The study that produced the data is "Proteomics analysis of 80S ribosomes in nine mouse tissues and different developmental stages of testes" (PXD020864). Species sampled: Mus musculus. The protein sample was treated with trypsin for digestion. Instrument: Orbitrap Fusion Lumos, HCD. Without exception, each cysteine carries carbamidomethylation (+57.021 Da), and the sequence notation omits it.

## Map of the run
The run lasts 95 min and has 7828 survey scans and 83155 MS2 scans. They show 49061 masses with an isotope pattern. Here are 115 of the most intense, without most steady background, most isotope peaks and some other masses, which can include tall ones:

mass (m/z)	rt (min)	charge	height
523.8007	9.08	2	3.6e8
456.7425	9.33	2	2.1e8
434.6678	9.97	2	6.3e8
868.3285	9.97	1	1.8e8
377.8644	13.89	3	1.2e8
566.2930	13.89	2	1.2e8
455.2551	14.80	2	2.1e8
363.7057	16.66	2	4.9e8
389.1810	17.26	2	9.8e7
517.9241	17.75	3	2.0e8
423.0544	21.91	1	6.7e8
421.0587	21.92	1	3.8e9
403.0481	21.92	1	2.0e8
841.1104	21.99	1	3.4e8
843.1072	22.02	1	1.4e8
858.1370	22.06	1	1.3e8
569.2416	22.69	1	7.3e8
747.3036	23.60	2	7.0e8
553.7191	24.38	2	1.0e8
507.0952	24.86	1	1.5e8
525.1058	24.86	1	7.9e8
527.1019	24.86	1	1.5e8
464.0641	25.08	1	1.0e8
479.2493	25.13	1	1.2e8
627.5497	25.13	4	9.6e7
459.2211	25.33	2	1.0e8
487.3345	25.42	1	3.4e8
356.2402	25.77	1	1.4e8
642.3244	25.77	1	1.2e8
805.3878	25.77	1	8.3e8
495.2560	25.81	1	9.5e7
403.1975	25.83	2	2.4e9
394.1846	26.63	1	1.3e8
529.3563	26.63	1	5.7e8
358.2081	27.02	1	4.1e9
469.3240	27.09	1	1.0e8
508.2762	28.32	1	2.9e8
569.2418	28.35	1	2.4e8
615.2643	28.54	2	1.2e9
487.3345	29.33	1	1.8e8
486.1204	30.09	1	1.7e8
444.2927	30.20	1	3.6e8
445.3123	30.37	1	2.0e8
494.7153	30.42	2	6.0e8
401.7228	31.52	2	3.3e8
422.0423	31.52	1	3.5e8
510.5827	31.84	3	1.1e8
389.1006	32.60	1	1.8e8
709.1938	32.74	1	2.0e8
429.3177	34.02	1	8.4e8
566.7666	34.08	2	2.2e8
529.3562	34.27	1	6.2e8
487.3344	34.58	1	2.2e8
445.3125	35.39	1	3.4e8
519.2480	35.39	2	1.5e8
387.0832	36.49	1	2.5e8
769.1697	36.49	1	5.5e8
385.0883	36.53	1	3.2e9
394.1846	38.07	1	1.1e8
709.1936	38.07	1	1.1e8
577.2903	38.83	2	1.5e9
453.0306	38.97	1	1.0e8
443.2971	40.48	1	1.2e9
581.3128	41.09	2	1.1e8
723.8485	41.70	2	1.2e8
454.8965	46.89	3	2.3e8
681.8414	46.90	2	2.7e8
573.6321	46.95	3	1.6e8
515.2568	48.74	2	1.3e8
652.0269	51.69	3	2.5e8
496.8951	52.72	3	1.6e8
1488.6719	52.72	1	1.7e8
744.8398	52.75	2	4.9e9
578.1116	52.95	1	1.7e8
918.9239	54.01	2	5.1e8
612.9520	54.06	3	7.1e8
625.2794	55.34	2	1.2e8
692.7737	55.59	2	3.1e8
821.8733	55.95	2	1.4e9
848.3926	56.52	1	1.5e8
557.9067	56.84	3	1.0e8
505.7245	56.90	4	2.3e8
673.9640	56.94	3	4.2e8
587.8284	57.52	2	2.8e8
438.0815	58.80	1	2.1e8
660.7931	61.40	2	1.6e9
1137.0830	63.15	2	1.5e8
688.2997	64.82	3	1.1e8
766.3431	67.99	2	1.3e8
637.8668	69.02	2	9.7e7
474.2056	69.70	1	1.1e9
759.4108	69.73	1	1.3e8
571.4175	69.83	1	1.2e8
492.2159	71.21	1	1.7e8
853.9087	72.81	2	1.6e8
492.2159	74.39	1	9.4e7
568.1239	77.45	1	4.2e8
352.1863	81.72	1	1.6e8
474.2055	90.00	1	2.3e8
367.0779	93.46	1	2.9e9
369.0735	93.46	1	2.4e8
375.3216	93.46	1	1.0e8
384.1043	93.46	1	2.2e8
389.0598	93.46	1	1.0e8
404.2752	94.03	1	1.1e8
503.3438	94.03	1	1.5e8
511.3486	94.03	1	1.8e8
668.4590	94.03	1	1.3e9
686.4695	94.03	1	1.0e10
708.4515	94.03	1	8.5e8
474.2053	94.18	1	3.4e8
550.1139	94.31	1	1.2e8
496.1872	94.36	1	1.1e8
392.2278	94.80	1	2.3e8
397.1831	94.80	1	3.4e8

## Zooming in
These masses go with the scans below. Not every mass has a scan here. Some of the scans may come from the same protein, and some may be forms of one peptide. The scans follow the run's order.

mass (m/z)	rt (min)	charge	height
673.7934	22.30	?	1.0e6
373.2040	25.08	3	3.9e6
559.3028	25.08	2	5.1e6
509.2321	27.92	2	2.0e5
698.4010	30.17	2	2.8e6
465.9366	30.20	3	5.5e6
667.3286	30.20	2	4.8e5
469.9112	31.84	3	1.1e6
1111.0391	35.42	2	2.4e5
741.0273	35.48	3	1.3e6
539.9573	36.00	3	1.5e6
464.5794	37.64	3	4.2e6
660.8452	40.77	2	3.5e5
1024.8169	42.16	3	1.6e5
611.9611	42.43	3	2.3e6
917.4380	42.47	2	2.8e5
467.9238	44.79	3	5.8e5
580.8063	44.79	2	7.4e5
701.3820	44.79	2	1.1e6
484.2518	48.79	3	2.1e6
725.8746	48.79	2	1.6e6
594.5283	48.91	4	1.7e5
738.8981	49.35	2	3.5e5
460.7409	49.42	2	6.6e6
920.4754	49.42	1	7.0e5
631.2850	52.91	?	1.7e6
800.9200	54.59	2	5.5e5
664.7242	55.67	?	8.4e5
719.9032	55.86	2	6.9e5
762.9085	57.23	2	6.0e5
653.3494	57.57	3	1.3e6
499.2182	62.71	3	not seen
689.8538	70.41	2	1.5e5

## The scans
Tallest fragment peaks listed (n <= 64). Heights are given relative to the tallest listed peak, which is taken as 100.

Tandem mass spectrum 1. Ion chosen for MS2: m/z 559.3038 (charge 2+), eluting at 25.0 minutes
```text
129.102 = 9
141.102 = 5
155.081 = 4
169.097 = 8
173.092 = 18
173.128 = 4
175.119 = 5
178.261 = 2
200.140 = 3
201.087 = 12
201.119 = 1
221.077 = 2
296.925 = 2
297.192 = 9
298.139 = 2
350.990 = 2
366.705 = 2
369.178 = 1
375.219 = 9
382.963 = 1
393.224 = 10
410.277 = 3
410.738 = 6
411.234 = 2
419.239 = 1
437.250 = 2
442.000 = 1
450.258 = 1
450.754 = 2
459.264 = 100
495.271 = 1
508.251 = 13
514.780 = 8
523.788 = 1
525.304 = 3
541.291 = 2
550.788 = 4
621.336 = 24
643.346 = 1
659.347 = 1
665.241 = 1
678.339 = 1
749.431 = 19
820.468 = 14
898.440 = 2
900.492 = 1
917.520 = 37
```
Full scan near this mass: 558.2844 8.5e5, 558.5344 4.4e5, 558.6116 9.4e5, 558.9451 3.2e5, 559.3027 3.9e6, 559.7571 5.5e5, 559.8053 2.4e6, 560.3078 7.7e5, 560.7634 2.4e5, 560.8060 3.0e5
ID: AEPAKIDAFR - very strong
Interpreted peaks: 141.102 internal PA-CO | 169.097 internal PA | 173.092 a2 | 175.119 y1 | 200.140 internal AK | 201.087 b2 | 297.192 internal PAK | 298.139 b3 | 366.705 y6-NH3 2+ | 369.178 b4 | 375.219 y6 2+ | 393.224 y3 | 410.277 internal PAKI | 410.738 y7 2+ | 450.258 y8-H2O 2+ | 450.754 y8-NH3 2+ | 459.264 y8 2+ | 508.251 y4 | 514.780 y9-H2O 2+ | 523.788 y9 2+ | 525.304 internal PAKID | 550.788 precursor-NH3 2+ | 621.336 y5 | 749.431 y6 | 820.468 y7 | 900.492 y8-NH3 | 917.520 y8

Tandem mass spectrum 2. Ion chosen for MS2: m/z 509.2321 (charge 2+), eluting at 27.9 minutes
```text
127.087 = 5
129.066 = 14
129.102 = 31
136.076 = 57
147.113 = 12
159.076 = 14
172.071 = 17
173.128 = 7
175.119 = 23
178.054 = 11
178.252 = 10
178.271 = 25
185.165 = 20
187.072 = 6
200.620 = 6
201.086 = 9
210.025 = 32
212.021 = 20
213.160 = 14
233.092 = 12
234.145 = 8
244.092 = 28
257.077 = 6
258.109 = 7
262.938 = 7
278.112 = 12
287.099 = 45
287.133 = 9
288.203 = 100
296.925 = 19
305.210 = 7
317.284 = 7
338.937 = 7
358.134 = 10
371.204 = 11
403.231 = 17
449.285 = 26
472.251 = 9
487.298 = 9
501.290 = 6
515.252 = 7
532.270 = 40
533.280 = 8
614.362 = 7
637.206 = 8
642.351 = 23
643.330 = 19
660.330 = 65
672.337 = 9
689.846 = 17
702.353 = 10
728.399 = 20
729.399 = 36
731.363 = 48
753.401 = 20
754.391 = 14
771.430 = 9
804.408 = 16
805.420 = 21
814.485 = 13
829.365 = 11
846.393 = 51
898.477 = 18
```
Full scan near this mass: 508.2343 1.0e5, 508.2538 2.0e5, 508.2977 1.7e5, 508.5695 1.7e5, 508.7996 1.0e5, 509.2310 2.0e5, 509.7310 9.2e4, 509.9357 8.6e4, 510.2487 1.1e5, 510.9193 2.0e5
ID: [Carbamyl]-GADAQEDLR - strong
Interpreted peaks: 172.071 b2 | 175.119 y1 | 258.109 internal ADA | 287.099 b3 | 288.203 y2 | 358.134 b4 | 403.231 y3 | 515.252 y4-NH3 | 532.270 y4 | 660.330 y5 | 731.363 y6 | 829.365 y7-NH3 | 846.393 y7

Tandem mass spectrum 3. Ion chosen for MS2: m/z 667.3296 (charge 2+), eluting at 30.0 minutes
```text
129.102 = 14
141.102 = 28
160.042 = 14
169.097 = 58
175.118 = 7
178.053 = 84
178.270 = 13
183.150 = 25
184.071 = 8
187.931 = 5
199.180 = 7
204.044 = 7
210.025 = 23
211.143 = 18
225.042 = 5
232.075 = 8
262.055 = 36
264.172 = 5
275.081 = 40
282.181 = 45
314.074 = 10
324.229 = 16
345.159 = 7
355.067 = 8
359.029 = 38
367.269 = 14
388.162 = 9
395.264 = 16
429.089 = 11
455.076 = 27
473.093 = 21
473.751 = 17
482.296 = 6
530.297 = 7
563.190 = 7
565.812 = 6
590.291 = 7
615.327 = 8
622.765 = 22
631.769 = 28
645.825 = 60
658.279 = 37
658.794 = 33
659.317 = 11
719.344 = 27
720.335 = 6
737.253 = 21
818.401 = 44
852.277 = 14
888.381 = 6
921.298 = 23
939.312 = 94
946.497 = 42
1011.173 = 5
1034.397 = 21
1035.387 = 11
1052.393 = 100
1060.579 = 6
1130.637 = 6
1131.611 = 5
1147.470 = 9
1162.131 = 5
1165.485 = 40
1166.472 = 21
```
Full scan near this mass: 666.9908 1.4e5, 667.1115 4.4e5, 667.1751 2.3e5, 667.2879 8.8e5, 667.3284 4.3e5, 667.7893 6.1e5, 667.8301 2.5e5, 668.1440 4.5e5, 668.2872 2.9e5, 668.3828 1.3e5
ID: [Carbamyl]-CAIKVEQSAER - strong
Interpreted peaks: 175.118 y1 | 204.044 b1 | 275.081 b2 | 388.162 b3 | 473.751 y8 2+ | 530.297 y9 2+ | 565.812 y10 2+ | 590.291 y5 | 615.327 b5 | 818.401 y7 | 946.497 y8

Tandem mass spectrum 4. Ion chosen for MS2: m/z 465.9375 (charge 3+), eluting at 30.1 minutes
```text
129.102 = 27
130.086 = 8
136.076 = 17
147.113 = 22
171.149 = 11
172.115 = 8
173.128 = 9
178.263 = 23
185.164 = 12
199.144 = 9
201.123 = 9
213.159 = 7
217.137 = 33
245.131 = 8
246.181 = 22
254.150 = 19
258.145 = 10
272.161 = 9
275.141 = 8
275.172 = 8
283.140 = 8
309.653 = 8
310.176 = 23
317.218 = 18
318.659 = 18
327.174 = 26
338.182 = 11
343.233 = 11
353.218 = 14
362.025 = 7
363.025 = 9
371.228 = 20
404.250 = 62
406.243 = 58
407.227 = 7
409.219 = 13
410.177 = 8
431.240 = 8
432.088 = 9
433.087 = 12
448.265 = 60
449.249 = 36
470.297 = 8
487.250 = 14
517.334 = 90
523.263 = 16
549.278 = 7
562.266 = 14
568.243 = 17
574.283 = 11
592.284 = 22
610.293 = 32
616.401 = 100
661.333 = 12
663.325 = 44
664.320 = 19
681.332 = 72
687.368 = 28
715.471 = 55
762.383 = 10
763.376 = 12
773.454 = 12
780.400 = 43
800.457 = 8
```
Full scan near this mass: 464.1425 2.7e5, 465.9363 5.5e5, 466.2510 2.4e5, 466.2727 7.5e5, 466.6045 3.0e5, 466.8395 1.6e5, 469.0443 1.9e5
ID: LSHANSAVVLSAVK - very strong
Interpreted peaks: 129.102 y1-H2O | 130.086 y1-NH3 | 147.113 y1 | 171.149 internal VV-CO | 173.128 a2 | 185.164 internal VL-CO | 199.144 internal VV | 201.123 b2 | 213.159 internal VL | 246.181 y2 | 254.150 internal LSA-H2O | 258.145 internal SAV | 272.161 internal LSA | 317.218 y3 | 338.182 b3 | 371.228 internal VLSA | 404.250 y4 | 409.219 b4 | 410.177 internal SHAN | 517.334 y5 | 523.263 b5 | 592.284 b6-H2O | 610.293 b6 | 616.401 y6 | 663.325 b7-H2O | 681.332 b7 | 715.471 y7 | 762.383 b8-H2O | 763.376 b8-NH3 | 780.400 b8

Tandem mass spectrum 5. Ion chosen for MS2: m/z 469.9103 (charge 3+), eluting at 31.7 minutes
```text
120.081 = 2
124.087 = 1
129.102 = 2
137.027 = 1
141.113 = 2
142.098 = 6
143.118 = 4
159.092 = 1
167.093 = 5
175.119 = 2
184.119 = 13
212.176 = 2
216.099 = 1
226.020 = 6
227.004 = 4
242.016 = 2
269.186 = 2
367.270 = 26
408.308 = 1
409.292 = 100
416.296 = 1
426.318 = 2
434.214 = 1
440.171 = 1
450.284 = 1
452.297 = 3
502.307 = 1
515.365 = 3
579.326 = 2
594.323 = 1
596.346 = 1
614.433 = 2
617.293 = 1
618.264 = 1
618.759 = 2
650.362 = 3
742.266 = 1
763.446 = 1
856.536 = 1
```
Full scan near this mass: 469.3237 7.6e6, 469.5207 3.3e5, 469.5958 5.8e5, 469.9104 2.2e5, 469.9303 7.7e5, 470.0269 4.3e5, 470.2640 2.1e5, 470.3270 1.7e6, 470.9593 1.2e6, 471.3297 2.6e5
ID: M[Oxidation]VNHFIAEFKR - strong
Interpreted peaks: 120.081 imm. F | 175.119 y1 | 434.214 b4-CH4SO | 450.284 y3 | 579.326 y4 | 650.362 y5 | 763.446 y6

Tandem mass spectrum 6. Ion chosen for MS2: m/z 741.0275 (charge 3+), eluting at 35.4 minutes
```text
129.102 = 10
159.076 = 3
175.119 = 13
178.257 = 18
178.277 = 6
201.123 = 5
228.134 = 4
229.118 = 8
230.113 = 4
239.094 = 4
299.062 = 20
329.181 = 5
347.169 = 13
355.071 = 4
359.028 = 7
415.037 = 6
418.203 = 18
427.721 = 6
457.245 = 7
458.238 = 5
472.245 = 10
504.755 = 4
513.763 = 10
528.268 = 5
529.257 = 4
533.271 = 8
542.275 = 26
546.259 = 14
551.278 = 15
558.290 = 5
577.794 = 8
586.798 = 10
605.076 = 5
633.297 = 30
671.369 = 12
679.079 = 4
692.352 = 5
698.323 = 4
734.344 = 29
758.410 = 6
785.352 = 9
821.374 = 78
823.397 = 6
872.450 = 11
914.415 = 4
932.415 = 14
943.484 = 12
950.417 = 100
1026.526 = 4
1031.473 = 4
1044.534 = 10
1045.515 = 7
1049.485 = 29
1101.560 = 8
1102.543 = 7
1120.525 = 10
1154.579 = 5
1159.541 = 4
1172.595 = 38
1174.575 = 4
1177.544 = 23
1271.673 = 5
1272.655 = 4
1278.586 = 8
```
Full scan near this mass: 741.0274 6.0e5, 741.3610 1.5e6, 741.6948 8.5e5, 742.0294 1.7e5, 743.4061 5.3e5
ID: KAEGATLSNATGAVESTSQAGDR - very strong
Interpreted peaks: 159.076 internal TG | 175.119 y1 | 201.123 internal LS | 228.134 internal GAV | 229.118 internal VE | 230.113 internal GAT | 329.181 b3 | 347.169 y3 | 418.203 y4 | 427.721 b9-H2O 2+ | 457.245 b5 | 472.245 b10 2+ | 513.763 b11-H2O 2+ | 542.275 b12-H2O 2+ | 546.259 y5 | 551.278 b12 2+ | 558.290 b6 | 577.794 b13-H2O 2+ | 586.798 b13 2+ | 633.297 y6 | 671.369 b7 | 692.352 b15-NH3 2+ | 734.344 y7 | 758.410 b8 | 821.374 y8 | 823.397 y17-H2O 2+ | 872.450 b9 | 932.415 y9-H2O | 943.484 b10 | 950.417 y9 | 1026.526 b11-H2O | 1031.473 y10-H2O | 1044.534 b11 | 1049.485 y10 | 1101.560 b12 | 1120.525 y11 | 1154.579 b13-H2O | 1159.541 y12-H2O | 1172.595 b13 | 1177.544 y12 | 1271.673 b14 | 1278.586 y13

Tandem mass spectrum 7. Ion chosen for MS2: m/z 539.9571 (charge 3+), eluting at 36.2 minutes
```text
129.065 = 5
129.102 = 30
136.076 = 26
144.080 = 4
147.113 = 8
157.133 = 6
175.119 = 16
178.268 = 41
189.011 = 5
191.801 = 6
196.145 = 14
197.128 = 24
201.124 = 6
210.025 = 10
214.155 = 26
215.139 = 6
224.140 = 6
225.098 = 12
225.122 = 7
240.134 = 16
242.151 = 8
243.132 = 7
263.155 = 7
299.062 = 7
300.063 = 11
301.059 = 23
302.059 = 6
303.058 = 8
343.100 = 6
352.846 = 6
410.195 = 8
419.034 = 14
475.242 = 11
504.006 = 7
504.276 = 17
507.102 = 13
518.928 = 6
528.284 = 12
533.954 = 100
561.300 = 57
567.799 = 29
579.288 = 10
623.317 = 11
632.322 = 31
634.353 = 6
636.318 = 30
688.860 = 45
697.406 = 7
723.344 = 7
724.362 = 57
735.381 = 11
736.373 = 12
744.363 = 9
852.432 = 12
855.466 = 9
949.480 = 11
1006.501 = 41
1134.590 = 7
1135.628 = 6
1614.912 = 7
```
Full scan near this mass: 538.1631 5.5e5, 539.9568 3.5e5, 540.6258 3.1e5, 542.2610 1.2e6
ID: QLIEKGPQYGSLER - very strong
Interpreted peaks: 136.076 imm. Y | 175.119 y1 | 201.124 internal SL | 214.155 a2 | 215.139 internal IE-CO | 224.140 b2-H2O | 225.122 b2-NH3 | 242.151 b2 | 243.132 internal IE | 475.242 y8 2+ | 504.276 y4 | 533.954 precursor-H2O 3+ | 561.300 y5 | 567.799 y10 2+ | 623.317 y11-H2O 2+ | 632.322 y11 2+ | 688.860 y12 2+ | 724.362 y6 | 852.432 y7 | 949.480 y8 | 1006.501 y9 | 1134.590 y10

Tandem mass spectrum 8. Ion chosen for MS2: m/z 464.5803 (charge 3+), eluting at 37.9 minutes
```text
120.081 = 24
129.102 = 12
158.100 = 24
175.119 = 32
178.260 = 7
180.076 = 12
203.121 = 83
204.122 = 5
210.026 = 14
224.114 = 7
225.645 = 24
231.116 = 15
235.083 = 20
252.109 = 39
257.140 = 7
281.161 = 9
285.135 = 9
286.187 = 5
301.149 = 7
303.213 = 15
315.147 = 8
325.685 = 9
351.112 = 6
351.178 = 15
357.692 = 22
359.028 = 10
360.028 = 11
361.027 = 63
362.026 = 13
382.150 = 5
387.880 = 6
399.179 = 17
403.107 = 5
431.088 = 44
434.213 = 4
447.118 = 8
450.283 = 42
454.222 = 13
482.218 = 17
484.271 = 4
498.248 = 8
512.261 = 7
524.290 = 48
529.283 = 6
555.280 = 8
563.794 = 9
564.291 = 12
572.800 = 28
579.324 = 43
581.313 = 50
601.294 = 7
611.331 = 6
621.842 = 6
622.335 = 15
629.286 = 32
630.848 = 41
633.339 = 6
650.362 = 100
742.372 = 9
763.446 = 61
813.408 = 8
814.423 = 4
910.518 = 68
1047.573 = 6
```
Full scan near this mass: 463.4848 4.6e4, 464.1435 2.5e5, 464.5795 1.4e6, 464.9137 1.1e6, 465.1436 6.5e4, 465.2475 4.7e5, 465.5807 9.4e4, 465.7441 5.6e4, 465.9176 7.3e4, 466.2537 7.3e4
Compared with scan 5, this peptide measures about 15.99 Da lighter. The peaks in common include that scan's y1, y3, y4, y5 and y6.
ID: MVNHFIAEFKR - very strong
Interpreted peaks: 120.081 imm. F | 175.119 y1 | 203.121 a2 | 204.122 a2 13C | 224.114 internal NH-CO | 225.645 y3 2+ | 231.116 b2 | 252.109 internal NH | 257.140 internal HF-CO | 281.161 y4-H2O 2+ | 285.135 internal HF | 286.187 y2-NH3 | 303.213 y2 | 315.147 b5 2+ | 325.685 y5 2+ | 351.178 internal VNH | 387.880 y9 3+ | 399.179 internal NHF | 450.283 y3 | 454.222 a4 | 482.218 b4 | 498.248 internal VNHF | 512.261 internal NHFI | 524.290 y8 2+ | 572.800 y9-NH3 2+ | 579.324 y4 | 581.313 y9 2+ | 601.294 a5 | 621.842 y10-H2O 2+ | 622.335 y10-NH3 2+ | 629.286 b5 | 630.848 y10 2+ | 633.339 y5-NH3 | 650.362 y5 | 742.372 b6 | 763.446 y6 | 813.408 b7 | 910.518 y7 | 1047.573 y8

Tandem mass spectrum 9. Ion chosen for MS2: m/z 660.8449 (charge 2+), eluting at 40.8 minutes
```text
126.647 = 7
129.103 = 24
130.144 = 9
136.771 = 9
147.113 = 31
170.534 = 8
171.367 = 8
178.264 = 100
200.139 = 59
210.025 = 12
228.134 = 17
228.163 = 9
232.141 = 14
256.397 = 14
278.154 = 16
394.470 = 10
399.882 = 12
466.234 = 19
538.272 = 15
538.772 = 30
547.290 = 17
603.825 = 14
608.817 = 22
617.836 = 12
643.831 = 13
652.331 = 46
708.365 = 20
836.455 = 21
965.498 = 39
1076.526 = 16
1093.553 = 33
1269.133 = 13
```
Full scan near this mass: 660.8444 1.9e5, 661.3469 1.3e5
ID: NLQEKLESTMK - very strong
Interpreted peaks: 129.103 y1-H2O | 147.113 y1 | 200.139 a2 | 228.134 b2 | 278.154 y2 | 466.234 y4 | 538.272 y9-H2O 2+ | 538.772 y9-NH3 2+ | 603.825 y10 2+ | 652.331 precursor-NH3 2+ | 708.365 y6 | 836.455 y7 | 965.498 y8 | 1076.526 y9-NH3 | 1093.553 y9

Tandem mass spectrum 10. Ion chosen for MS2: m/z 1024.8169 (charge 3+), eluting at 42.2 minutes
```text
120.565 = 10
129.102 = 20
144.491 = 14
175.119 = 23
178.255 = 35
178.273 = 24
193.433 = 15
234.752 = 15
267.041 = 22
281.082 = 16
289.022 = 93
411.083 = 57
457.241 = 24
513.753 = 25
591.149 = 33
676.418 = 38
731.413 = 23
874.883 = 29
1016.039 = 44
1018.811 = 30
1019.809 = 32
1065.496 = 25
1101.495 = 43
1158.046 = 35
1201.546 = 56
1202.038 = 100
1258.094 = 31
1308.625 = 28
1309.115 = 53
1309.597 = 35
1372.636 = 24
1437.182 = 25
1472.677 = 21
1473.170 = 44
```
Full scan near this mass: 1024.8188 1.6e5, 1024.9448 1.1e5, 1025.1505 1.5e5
ID: KAEGATLSNATGAVESTSQAGDRGSVSSYDR - strong
Interpreted peaks: 175.119 y1 | 457.241 b5 | 513.753 y9 2+ | 1018.811 precursor-H2O 3+ | 1065.496 y21 2+ | 1158.046 y23 2+ | 1201.546 y24 2+ | 1202.038 y24 2+ 13C | 1258.094 y25 2+ | 1308.625 y26 2+ | 1372.636 y28 2+ | 1437.182 y29 2+ | 1472.677 y30 2+ | 1473.170 y30 2+ 13C

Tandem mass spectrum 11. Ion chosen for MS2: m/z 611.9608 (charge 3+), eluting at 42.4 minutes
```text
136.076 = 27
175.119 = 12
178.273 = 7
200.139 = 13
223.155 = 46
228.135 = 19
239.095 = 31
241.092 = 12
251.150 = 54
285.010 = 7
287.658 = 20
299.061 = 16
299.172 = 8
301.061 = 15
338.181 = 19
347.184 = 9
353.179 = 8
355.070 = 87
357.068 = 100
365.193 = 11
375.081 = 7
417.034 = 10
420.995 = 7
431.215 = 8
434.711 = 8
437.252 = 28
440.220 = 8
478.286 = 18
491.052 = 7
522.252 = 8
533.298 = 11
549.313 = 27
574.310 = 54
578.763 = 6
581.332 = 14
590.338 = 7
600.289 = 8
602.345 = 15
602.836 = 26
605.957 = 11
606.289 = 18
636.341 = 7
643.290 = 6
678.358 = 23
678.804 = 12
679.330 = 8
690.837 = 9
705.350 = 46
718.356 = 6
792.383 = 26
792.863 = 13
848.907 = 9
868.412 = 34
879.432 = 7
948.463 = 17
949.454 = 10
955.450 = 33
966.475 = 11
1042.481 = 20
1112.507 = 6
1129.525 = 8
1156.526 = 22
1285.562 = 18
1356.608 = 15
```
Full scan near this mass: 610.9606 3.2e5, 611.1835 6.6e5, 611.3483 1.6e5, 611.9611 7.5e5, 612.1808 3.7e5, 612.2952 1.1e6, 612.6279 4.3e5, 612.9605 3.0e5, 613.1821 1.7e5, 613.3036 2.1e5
ID: HLNLAENSSYMHVYR - very strong
Interpreted peaks: 136.076 imm. Y | 175.119 y1 | 200.139 internal LN-CO | 223.155 a2 | 228.135 internal LN | 251.150 b2 | 287.658 y4 2+ | 299.172 internal NLA | 338.181 y2 | 347.184 b3-H2O | 353.179 y5 2+ | 365.193 b3 | 431.215 b8-H2O 2+ | 434.711 y6 2+ | 437.252 y3 | 440.220 b8 2+ | 478.286 b4 | 549.313 b5 | 574.310 y4 | 578.763 y9 2+ | 605.957 precursor-H2O 3+ | 606.289 precursor-NH3 3+ | 643.290 y10 2+ | 678.358 b6 | 678.804 y11 2+ | 705.350 y5 | 848.907 y14 2+ | 868.412 y6 | 879.432 b8 | 948.463 b9-H2O | 955.450 y7 | 966.475 b9 | 1042.481 y8 | 1112.507 b10-NH3 | 1129.525 b10 | 1156.526 y9 | 1285.562 y10 | 1356.608 y11

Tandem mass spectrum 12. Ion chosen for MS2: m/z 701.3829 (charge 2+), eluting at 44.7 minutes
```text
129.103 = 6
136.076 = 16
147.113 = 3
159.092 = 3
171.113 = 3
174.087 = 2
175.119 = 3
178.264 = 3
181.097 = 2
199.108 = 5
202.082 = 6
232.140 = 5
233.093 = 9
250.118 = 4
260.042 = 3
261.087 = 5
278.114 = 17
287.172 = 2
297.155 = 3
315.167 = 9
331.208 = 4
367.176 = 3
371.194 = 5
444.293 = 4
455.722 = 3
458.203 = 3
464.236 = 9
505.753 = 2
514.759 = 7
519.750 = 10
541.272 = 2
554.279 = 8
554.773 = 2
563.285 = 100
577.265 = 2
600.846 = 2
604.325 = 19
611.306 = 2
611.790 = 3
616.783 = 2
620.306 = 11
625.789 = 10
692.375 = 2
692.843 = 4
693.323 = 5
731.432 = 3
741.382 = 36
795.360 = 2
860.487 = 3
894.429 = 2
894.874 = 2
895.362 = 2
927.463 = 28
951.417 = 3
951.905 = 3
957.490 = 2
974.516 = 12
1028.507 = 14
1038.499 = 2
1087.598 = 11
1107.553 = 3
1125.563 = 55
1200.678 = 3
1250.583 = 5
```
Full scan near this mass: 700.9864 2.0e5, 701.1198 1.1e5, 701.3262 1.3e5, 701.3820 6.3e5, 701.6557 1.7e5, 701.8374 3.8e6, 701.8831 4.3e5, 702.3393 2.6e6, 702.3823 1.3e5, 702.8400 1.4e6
ID: NSLLNEDLEKVK - strong
Interpreted peaks: 129.103 y1-H2O | 147.113 y1 | 174.087 a2 | 202.082 b2 | 287.172 a3 | 297.155 b3-H2O | 315.167 b3 | 600.846 y10 2+ | 692.375 precursor-H2O 2+ | 731.432 y6 | 957.490 y8-NH3 | 974.516 y8 | 1087.598 y9 | 1200.678 y10

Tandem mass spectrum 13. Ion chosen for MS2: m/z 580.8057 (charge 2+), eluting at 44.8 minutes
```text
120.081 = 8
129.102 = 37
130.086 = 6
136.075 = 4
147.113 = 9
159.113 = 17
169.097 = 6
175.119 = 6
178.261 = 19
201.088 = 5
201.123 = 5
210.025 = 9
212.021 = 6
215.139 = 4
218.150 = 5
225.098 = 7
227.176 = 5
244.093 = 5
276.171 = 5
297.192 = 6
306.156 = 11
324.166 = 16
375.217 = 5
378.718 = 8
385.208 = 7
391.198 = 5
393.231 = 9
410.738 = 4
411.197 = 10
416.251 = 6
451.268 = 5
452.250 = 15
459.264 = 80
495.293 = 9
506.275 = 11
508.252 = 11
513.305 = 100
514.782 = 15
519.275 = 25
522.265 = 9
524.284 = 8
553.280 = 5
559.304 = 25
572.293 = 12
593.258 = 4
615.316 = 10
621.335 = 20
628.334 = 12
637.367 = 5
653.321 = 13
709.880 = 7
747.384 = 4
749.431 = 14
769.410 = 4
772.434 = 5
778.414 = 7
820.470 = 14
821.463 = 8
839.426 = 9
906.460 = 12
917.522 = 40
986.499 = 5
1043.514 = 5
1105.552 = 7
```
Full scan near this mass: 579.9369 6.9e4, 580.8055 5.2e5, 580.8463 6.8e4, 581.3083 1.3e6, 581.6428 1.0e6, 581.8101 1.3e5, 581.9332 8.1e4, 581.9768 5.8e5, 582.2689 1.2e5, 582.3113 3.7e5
Relative to scan 1, the neutral mass is about 43.00 Da heavier. The peaks in common include that scan's y4, y5, y6, y6 2+, y7, y7 2+, y8 and y8 2+. Shifted by that mass: scan 1's b2 to 244.093.
ID: [Carbamyl]-AEPAKIDAFR - moderate
Interpreted peaks: 120.081 imm. F | 175.119 y1 | 244.093 b2 | 297.192 internal PAK | 375.217 y6 2+ | 410.738 y7 2+ | 459.264 y8 2+ | 508.252 y4 | 514.782 y9-H2O 2+ | 522.265 b5-H2O | 572.293 precursor-NH3 2+ | 621.335 y5 | 749.431 y6 | 820.470 y7 | 839.426 b8 | 917.522 y8 | 986.499 b9

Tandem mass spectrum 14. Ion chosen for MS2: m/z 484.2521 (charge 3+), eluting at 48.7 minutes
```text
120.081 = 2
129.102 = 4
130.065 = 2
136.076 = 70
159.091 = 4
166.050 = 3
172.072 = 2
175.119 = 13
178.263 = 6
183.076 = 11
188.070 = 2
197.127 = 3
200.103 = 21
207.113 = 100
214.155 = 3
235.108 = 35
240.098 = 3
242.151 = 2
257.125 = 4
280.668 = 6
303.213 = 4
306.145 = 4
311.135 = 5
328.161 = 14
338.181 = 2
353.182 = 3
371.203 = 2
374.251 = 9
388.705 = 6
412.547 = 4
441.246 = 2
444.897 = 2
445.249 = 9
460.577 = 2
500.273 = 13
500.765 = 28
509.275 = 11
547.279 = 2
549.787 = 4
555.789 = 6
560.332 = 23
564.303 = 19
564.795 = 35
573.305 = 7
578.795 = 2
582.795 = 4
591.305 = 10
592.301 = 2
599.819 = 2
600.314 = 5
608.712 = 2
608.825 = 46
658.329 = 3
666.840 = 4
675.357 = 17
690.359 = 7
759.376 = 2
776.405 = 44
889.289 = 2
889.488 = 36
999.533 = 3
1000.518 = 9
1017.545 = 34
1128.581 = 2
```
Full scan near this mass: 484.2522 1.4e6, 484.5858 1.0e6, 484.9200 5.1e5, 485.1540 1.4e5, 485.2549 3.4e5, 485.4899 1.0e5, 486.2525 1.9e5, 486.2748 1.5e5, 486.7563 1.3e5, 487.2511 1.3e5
ID: AYAQQLTDWAKR - very strong
Interpreted peaks: 136.076 imm. Y | 159.091 imm. W | 175.119 y1 | 200.103 internal AQ | 207.113 a2 | 214.155 internal QL-CO | 235.108 b2 | 242.151 internal QL | 257.125 internal QQ | 280.668 y4 2+ | 303.213 y2 | 306.145 b3 | 328.161 internal AQQ | 338.181 y5 2+ | 374.251 y3 | 388.705 y6 2+ | 441.246 internal AQQL | 445.249 y7 2+ | 460.577 y11 3+ | 500.273 y8-H2O 2+ | 500.765 y8-NH3 2+ | 509.275 y8 2+ | 560.332 y4 | 564.303 y9-H2O 2+ | 564.795 y9-NH3 2+ | 573.305 y9 2+ | 599.819 y10-H2O 2+ | 600.314 y10-NH3 2+ | 608.825 y10 2+ | 658.329 b6-NH3 | 675.357 b6 | 690.359 y11 2+ | 759.376 b7-NH3 | 776.405 b7 | 889.488 y7 | 999.533 y8-H2O | 1000.518 y8-NH3 | 1017.545 y8 | 1128.581 y9-NH3

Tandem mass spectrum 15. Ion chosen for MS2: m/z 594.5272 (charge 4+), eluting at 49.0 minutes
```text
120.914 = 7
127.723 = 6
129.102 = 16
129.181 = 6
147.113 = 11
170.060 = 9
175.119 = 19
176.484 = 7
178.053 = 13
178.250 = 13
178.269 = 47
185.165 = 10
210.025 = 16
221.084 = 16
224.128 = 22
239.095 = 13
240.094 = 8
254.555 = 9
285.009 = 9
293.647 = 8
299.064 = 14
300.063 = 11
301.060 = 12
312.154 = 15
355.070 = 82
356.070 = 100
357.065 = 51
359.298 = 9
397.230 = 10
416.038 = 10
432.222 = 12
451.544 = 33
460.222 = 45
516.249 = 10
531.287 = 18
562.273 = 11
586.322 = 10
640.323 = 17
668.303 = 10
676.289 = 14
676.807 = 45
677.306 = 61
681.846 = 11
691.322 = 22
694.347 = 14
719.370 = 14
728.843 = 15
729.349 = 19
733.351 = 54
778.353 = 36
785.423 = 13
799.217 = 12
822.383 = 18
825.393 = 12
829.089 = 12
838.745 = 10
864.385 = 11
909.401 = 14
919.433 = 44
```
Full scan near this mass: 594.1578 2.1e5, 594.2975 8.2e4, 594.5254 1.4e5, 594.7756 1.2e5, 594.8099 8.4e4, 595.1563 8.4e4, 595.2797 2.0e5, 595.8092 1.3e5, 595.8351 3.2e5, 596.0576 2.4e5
ID: RIDDGHRLCNDLMSCVQER via the M+1 peak - strong
Interpreted peaks: 175.119 y1 | 432.222 y3 | 451.544 b11 3+ | 531.287 y4 | 562.273 b9 2+ | 668.303 b11-NH3 2+ | 676.807 b11 2+ | 677.306 b6-NH3 | 691.322 y5 | 733.351 b12 2+ | 778.353 y6 | 909.401 y7

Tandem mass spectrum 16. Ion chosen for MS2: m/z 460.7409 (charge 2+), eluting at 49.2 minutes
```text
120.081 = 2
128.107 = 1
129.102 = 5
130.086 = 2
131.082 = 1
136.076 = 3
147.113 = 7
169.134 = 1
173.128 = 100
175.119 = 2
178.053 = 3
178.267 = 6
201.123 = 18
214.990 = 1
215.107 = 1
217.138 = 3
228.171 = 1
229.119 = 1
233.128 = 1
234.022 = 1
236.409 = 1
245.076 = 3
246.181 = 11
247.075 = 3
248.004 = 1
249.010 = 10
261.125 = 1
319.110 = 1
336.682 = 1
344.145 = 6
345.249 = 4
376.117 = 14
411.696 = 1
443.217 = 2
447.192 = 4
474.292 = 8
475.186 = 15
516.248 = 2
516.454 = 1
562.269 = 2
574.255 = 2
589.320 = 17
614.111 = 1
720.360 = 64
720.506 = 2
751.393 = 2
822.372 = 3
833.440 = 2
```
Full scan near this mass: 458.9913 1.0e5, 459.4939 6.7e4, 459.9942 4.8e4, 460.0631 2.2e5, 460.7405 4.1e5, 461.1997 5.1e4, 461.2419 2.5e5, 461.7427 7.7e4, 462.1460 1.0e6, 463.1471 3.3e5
ID: SLMDEVVK - very strong
Interpreted peaks: 129.102 y1-H2O | 130.086 y1-NH3 | 147.113 y1 | 173.128 a2 | 201.123 b2 | 228.171 y2-H2O | 229.119 internal EV | 245.076 internal DE | 246.181 y2 | 247.075 internal MD | 344.145 internal DEV | 345.249 y3 | 376.117 internal MDE | 447.192 b4 | 474.292 y4 | 475.186 internal MDEV | 589.320 y5 | 720.360 y6 | 833.440 y7

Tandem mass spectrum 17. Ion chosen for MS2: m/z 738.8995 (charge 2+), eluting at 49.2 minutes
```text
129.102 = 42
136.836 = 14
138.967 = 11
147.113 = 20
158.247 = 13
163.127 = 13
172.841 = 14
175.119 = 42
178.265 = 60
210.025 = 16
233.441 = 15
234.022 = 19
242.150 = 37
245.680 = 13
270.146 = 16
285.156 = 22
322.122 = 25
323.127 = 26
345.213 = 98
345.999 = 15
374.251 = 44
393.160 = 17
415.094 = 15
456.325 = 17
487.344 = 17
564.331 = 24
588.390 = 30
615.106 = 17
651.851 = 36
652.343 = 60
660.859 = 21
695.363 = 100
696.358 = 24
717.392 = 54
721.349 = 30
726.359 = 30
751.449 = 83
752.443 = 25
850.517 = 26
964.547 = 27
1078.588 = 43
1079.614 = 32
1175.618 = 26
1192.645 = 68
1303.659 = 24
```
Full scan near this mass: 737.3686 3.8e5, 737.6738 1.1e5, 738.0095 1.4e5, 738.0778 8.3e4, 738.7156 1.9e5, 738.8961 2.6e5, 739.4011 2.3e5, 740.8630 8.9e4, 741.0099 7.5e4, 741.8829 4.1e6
ID: [Carbamyl]-LQNNNVYTIAKR - strong
Interpreted peaks: 129.102 a1 | 175.119 y1 | 285.156 b2 | 374.251 y3 | 487.344 y4 | 588.390 y5 | 651.851 b11 2+ | 652.343 y11-NH3 2+ | 660.859 y11 2+ | 726.359 b6 | 751.449 y6 | 850.517 y7 | 964.547 y8 | 1078.588 y9 | 1175.618 y10-NH3 | 1192.645 y10 | 1303.659 y11-NH3

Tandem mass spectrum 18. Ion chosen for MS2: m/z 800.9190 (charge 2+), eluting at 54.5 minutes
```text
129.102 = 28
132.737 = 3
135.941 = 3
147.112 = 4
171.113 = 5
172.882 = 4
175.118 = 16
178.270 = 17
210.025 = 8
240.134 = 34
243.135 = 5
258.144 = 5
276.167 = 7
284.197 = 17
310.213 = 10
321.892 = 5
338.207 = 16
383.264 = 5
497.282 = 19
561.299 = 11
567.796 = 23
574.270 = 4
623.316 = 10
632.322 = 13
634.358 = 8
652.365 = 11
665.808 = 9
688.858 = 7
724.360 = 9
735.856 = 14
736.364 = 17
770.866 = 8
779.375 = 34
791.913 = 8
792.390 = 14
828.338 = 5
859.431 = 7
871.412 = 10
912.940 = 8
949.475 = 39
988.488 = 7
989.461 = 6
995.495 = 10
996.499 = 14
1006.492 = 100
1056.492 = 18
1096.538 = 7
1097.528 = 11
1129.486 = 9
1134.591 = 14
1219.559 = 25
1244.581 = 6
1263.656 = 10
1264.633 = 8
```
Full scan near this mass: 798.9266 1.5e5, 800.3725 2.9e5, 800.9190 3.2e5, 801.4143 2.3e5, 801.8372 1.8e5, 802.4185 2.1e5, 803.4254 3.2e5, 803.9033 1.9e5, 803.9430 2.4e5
Compared with scan 7, the neutral mass is about 17.03 Da lighter. The peaks in common include scan 7's y5, y6, y8, y9, y10, y10 2+, y11 2+ and y12 2+.
ID: [Gln->pyro-Glu]-QLIEKGPQYGSLER - very strong
Interpreted peaks: 175.118 y1 | 240.134 internal EK-H2O | 243.135 internal IE | 258.144 internal EK | 310.213 a3 | 338.207 b3 | 561.299 y5 | 567.796 y10 2+ | 623.316 y11-H2O 2+ | 632.322 y11 2+ | 634.358 b6-H2O | 652.365 b6 | 688.858 y12 2+ | 724.360 y6 | 791.913 precursor-H2O 2+ | 949.475 y8 | 988.488 y9-H2O | 989.461 y9-NH3 | 1006.492 y9 | 1134.591 y10

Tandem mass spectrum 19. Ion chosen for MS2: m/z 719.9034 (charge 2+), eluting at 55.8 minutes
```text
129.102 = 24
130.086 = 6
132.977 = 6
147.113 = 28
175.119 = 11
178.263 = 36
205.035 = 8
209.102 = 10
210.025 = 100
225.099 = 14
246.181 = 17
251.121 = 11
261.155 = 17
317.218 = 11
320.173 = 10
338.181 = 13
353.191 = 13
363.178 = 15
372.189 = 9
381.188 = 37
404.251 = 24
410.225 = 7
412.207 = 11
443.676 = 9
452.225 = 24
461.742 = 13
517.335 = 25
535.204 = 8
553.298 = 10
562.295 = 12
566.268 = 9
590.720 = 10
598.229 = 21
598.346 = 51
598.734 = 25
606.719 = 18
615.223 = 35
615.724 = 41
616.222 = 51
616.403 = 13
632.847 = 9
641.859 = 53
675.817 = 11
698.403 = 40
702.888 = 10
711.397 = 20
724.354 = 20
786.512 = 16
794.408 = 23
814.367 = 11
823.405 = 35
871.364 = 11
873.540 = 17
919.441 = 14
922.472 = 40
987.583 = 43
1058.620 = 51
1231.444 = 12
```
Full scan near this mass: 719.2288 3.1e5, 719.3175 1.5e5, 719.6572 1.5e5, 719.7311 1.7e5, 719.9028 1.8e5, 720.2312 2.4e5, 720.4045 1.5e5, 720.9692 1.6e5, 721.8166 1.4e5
Relative to scan 4, this peptide measures about 43.00 Da heavier. The peaks in common include scan 4's y1, y2, y3, y4, y5 and y6. Shifted by that mass: scan 4's b3 to 381.188, b4 to 452.225, b5 to 566.268, b8 to 823.405.
ID: [Carbamyl]-LSHANSAVVLSAVK - strong
Interpreted peaks: 129.102 a1 | 130.086 y1-NH3 | 147.113 y1 | 209.102 internal HA | 225.099 internal SH | 246.181 y2 | 317.218 y3 | 353.191 a3 | 363.178 b3-H2O | 372.189 internal NSAV | 381.188 b3 | 404.251 y4 | 412.207 b8 2+ | 452.225 b4 | 461.742 b9 2+ | 517.335 y5 | 566.268 b5 | 598.346 y12 2+ | 616.403 y6 | 641.859 y13 2+ | 711.397 precursor-NH3 2+ | 786.512 y8 | 823.405 b8 | 873.540 y9 | 922.472 b9 | 987.583 y10 | 1058.620 y11

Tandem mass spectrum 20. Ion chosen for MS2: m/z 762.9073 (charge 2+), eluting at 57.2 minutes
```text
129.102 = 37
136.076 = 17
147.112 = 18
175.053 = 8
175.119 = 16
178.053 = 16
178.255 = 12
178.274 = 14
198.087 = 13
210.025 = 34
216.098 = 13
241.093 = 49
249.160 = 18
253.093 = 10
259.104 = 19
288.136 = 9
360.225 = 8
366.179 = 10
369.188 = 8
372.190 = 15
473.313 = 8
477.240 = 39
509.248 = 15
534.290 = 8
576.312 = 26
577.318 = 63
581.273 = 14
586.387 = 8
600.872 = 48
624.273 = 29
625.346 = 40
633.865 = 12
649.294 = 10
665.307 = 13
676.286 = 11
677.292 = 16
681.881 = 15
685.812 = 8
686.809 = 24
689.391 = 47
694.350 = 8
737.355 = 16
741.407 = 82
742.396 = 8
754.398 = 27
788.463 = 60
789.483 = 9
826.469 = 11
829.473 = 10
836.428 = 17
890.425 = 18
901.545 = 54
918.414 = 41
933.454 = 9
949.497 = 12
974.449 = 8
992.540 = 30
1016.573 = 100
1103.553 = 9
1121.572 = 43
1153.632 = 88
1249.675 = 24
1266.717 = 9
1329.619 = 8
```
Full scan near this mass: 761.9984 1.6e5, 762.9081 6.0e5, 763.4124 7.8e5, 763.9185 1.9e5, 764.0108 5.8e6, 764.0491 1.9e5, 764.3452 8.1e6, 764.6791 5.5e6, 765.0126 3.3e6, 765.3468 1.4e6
ID: [Carbamyl]-SQIHDIVLVGGSTR - strong
Interpreted peaks: 175.119 y1 | 241.093 b2-H2O | 253.093 internal HD | 259.104 b2 | 366.179 internal IHD | 372.190 b3 | 477.240 y5 | 509.248 b4 | 576.312 y6 | 577.318 y11 2+ | 624.273 b5 | 625.346 y12-NH3 2+ | 633.865 y12 2+ | 689.391 y7 | 737.355 b6 | 754.398 precursor-NH3 2+ | 788.463 y8 | 836.428 b7 | 901.545 y9 | 949.497 b8 | 1016.573 y10 | 1153.632 y11 | 1249.675 b12 | 1266.717 y12

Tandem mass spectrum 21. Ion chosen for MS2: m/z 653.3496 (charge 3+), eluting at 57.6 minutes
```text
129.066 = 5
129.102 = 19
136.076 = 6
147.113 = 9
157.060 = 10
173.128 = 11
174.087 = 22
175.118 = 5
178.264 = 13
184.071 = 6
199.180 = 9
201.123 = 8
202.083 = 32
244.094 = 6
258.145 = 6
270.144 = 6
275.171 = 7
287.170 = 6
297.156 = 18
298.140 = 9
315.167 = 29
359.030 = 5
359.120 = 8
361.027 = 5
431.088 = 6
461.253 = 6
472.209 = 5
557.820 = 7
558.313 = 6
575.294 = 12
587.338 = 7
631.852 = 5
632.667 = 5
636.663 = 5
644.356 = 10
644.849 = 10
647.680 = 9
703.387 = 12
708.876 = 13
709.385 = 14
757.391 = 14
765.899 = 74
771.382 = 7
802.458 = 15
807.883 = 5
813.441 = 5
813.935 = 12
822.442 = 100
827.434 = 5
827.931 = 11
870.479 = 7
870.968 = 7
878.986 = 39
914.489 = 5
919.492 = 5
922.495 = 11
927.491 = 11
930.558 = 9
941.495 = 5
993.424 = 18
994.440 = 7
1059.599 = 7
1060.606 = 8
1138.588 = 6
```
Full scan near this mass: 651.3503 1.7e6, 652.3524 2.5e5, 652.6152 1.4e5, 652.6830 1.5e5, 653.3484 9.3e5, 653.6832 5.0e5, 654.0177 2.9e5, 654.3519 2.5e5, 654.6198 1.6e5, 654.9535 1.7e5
Against scan 12, the neutral mass is about 556.28 Da heavier. Shared peaks include that scan's b2, b3 and y1. Moved by the same mass, divided by the ion's charge: scan 12's y10 2+ to 878.986 (y14 2+ here).
ID: NSLLNEDLEKVKNWQK - very strong
Interpreted peaks: 129.102 y1-H2O | 147.113 y1 | 173.128 internal SL-CO | 174.087 a2 | 184.071 b2-H2O | 201.123 internal SL | 202.083 b2 | 244.094 internal NE | 258.145 y2-NH3 | 275.171 y2 | 287.170 a3 | 297.156 b3-H2O | 298.140 b3-NH3 | 315.167 b3 | 359.120 internal NED | 461.253 y3 | 575.294 y4 | 644.356 y10 2+ | 647.680 precursor-NH3 3+ | 703.387 y5 | 708.876 y11 2+ | 757.391 y12-NH3 2+ | 765.899 y12 2+ | 802.458 y6 | 813.441 y13-H2O 2+ | 813.935 y13-NH3 2+ | 822.442 y13 2+ | 870.479 y14-NH3 2+ | 878.986 y14 2+ | 922.495 y15 2+ | 930.558 y7 | 1059.599 y8 | 1060.606 y8 13C | 1138.588 b10-H2O

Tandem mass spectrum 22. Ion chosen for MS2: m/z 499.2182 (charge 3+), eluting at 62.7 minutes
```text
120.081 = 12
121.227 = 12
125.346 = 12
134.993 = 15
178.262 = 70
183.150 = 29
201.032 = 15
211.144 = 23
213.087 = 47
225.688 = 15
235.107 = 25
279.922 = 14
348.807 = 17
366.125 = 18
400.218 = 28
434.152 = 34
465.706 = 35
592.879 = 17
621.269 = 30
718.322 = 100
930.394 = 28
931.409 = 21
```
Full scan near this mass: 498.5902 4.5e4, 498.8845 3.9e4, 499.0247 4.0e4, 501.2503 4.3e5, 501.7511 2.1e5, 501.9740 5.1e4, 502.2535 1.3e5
ID: unidentified

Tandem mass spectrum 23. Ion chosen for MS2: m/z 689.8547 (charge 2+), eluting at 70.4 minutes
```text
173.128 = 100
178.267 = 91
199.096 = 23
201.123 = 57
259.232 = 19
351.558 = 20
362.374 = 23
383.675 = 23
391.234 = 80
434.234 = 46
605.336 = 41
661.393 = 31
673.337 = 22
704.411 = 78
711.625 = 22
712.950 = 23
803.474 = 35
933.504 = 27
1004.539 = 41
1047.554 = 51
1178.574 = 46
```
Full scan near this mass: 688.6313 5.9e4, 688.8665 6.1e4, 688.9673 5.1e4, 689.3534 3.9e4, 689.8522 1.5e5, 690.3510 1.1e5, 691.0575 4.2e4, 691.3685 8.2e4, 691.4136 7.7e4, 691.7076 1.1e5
Against scan 16, this peptide measures about 458.23 Da heavier. Recurring here: that scan's b2. Shifted by that mass: scan 16's y1 to 605.336 (y5 here), y2 to 704.411 (y6 here), y3 to 803.474 (y7 here), y5 to 1047.554 (y9 here), y6 to 1178.574 (y10 here).
ID: SLMDEVVK[Carbamyl]ATSR - strong
Interpreted peaks: 173.128 a2 | 201.123 b2 | 434.234 y4 | 605.336 y5 | 704.411 y6 | 803.474 y7 | 1047.554 y9 | 1178.574 y10

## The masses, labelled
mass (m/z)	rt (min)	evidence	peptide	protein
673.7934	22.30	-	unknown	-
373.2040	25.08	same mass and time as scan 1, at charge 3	AEPAKIDAFR	Pgk1
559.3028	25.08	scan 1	AEPAKIDAFR	Pgk1
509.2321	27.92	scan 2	[Carbamyl]-GADAQEDLR	Pacsin1
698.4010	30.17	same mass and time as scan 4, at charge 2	LSHANSAVVLSAVK	Ap2b1 (or a close relative)
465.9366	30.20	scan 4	LSHANSAVVLSAVK	Ap2b1 (or a close relative)
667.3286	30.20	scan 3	[Carbamyl]-CAIKVEQSAER	Ap2b1 (or a close relative)
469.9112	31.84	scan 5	M[Oxidation]VNHFIAEFKR	Hspa8
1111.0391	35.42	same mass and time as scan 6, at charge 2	KAEGATLSNATGAVESTSQAGDR	Pacsin1
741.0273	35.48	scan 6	KAEGATLSNATGAVESTSQAGDR	Pacsin1
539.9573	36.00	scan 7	QLIEKGPQYGSLER	Pacsin1
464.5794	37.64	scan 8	MVNHFIAEFKR	Hspa8
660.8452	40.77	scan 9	NLQEKLESTMK	Itpr1
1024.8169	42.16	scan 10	KAEGATLSNATGAVESTSQAGDRGSVSSYDR	Pacsin1
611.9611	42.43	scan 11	HLNLAENSSYMHVYR	Pacsin1
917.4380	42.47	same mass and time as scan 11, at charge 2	HLNLAENSSYMHVYR	Pacsin1
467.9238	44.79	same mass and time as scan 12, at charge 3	NSLLNEDLEKVK	Pacsin1
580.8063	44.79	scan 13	[Carbamyl]-AEPAKIDAFR (uncertain)	Pgk1, if the peptide is right
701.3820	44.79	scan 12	NSLLNEDLEKVK	Pacsin1
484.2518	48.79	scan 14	AYAQQLTDWAKR	Pacsin1
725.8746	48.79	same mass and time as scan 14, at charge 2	AYAQQLTDWAKR	Pacsin1
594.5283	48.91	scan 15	RIDDGHRLCNDLMSCVQER via the M+1 peak	Pacsin1
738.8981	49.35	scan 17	[Carbamyl]-LQNNNVYTIAKR	Ap2b1
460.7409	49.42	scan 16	SLMDEVVK	Pgk1
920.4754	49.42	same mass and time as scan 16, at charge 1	SLMDEVVK	Pgk1
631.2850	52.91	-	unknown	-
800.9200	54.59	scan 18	[Gln->pyro-Glu]-QLIEKGPQYGSLER	Pacsin1
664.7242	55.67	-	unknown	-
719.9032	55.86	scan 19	[Carbamyl]-LSHANSAVVLSAVK	Ap2b1 (or a close relative)
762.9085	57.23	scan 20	[Carbamyl]-SQIHDIVLVGGSTR	Hspa8
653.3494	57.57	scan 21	NSLLNEDLEKVKNWQK	Pacsin1
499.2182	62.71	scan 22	unknown	-
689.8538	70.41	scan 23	SLMDEVVK[Carbamyl]ATSR	Pgk1

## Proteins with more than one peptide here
- Scans 1, 16 and 23: 3 peptides of Phosphoglycerate kinase 1 (Pgk1, P09411). These scans cover residues 142-151 and 354-365 of its 417 residues. Scan 13 may belong here too.
- Scans 2, 6, 7, 10, 11, 12, 14, 15, 18 and 21: 9 peptides of Protein kinase C and casein kinase substrate in neurons protein 1 (Pacsin1, Q61644). These scans cover residues 28-46, 52-63, 66-79, 100-115, 252-266, 274-282 and 319-349 of its 441 residues.
- Scans 3, 4, 17 and 19: 3 peptides of AP-2 complex subunit beta (Ap2b1, Q9DBG3). These scans cover residues 248-261, 380-390 and 868-879 of its 937 residues. 2 of the peptides could also come from a close relative.
- Scans 5, 8 and 20: 2 peptides of Heat shock cognate 71 kDa protein (Hspa8, P63017). These scans cover residues 237-247 and 329-342 of its 646 residues.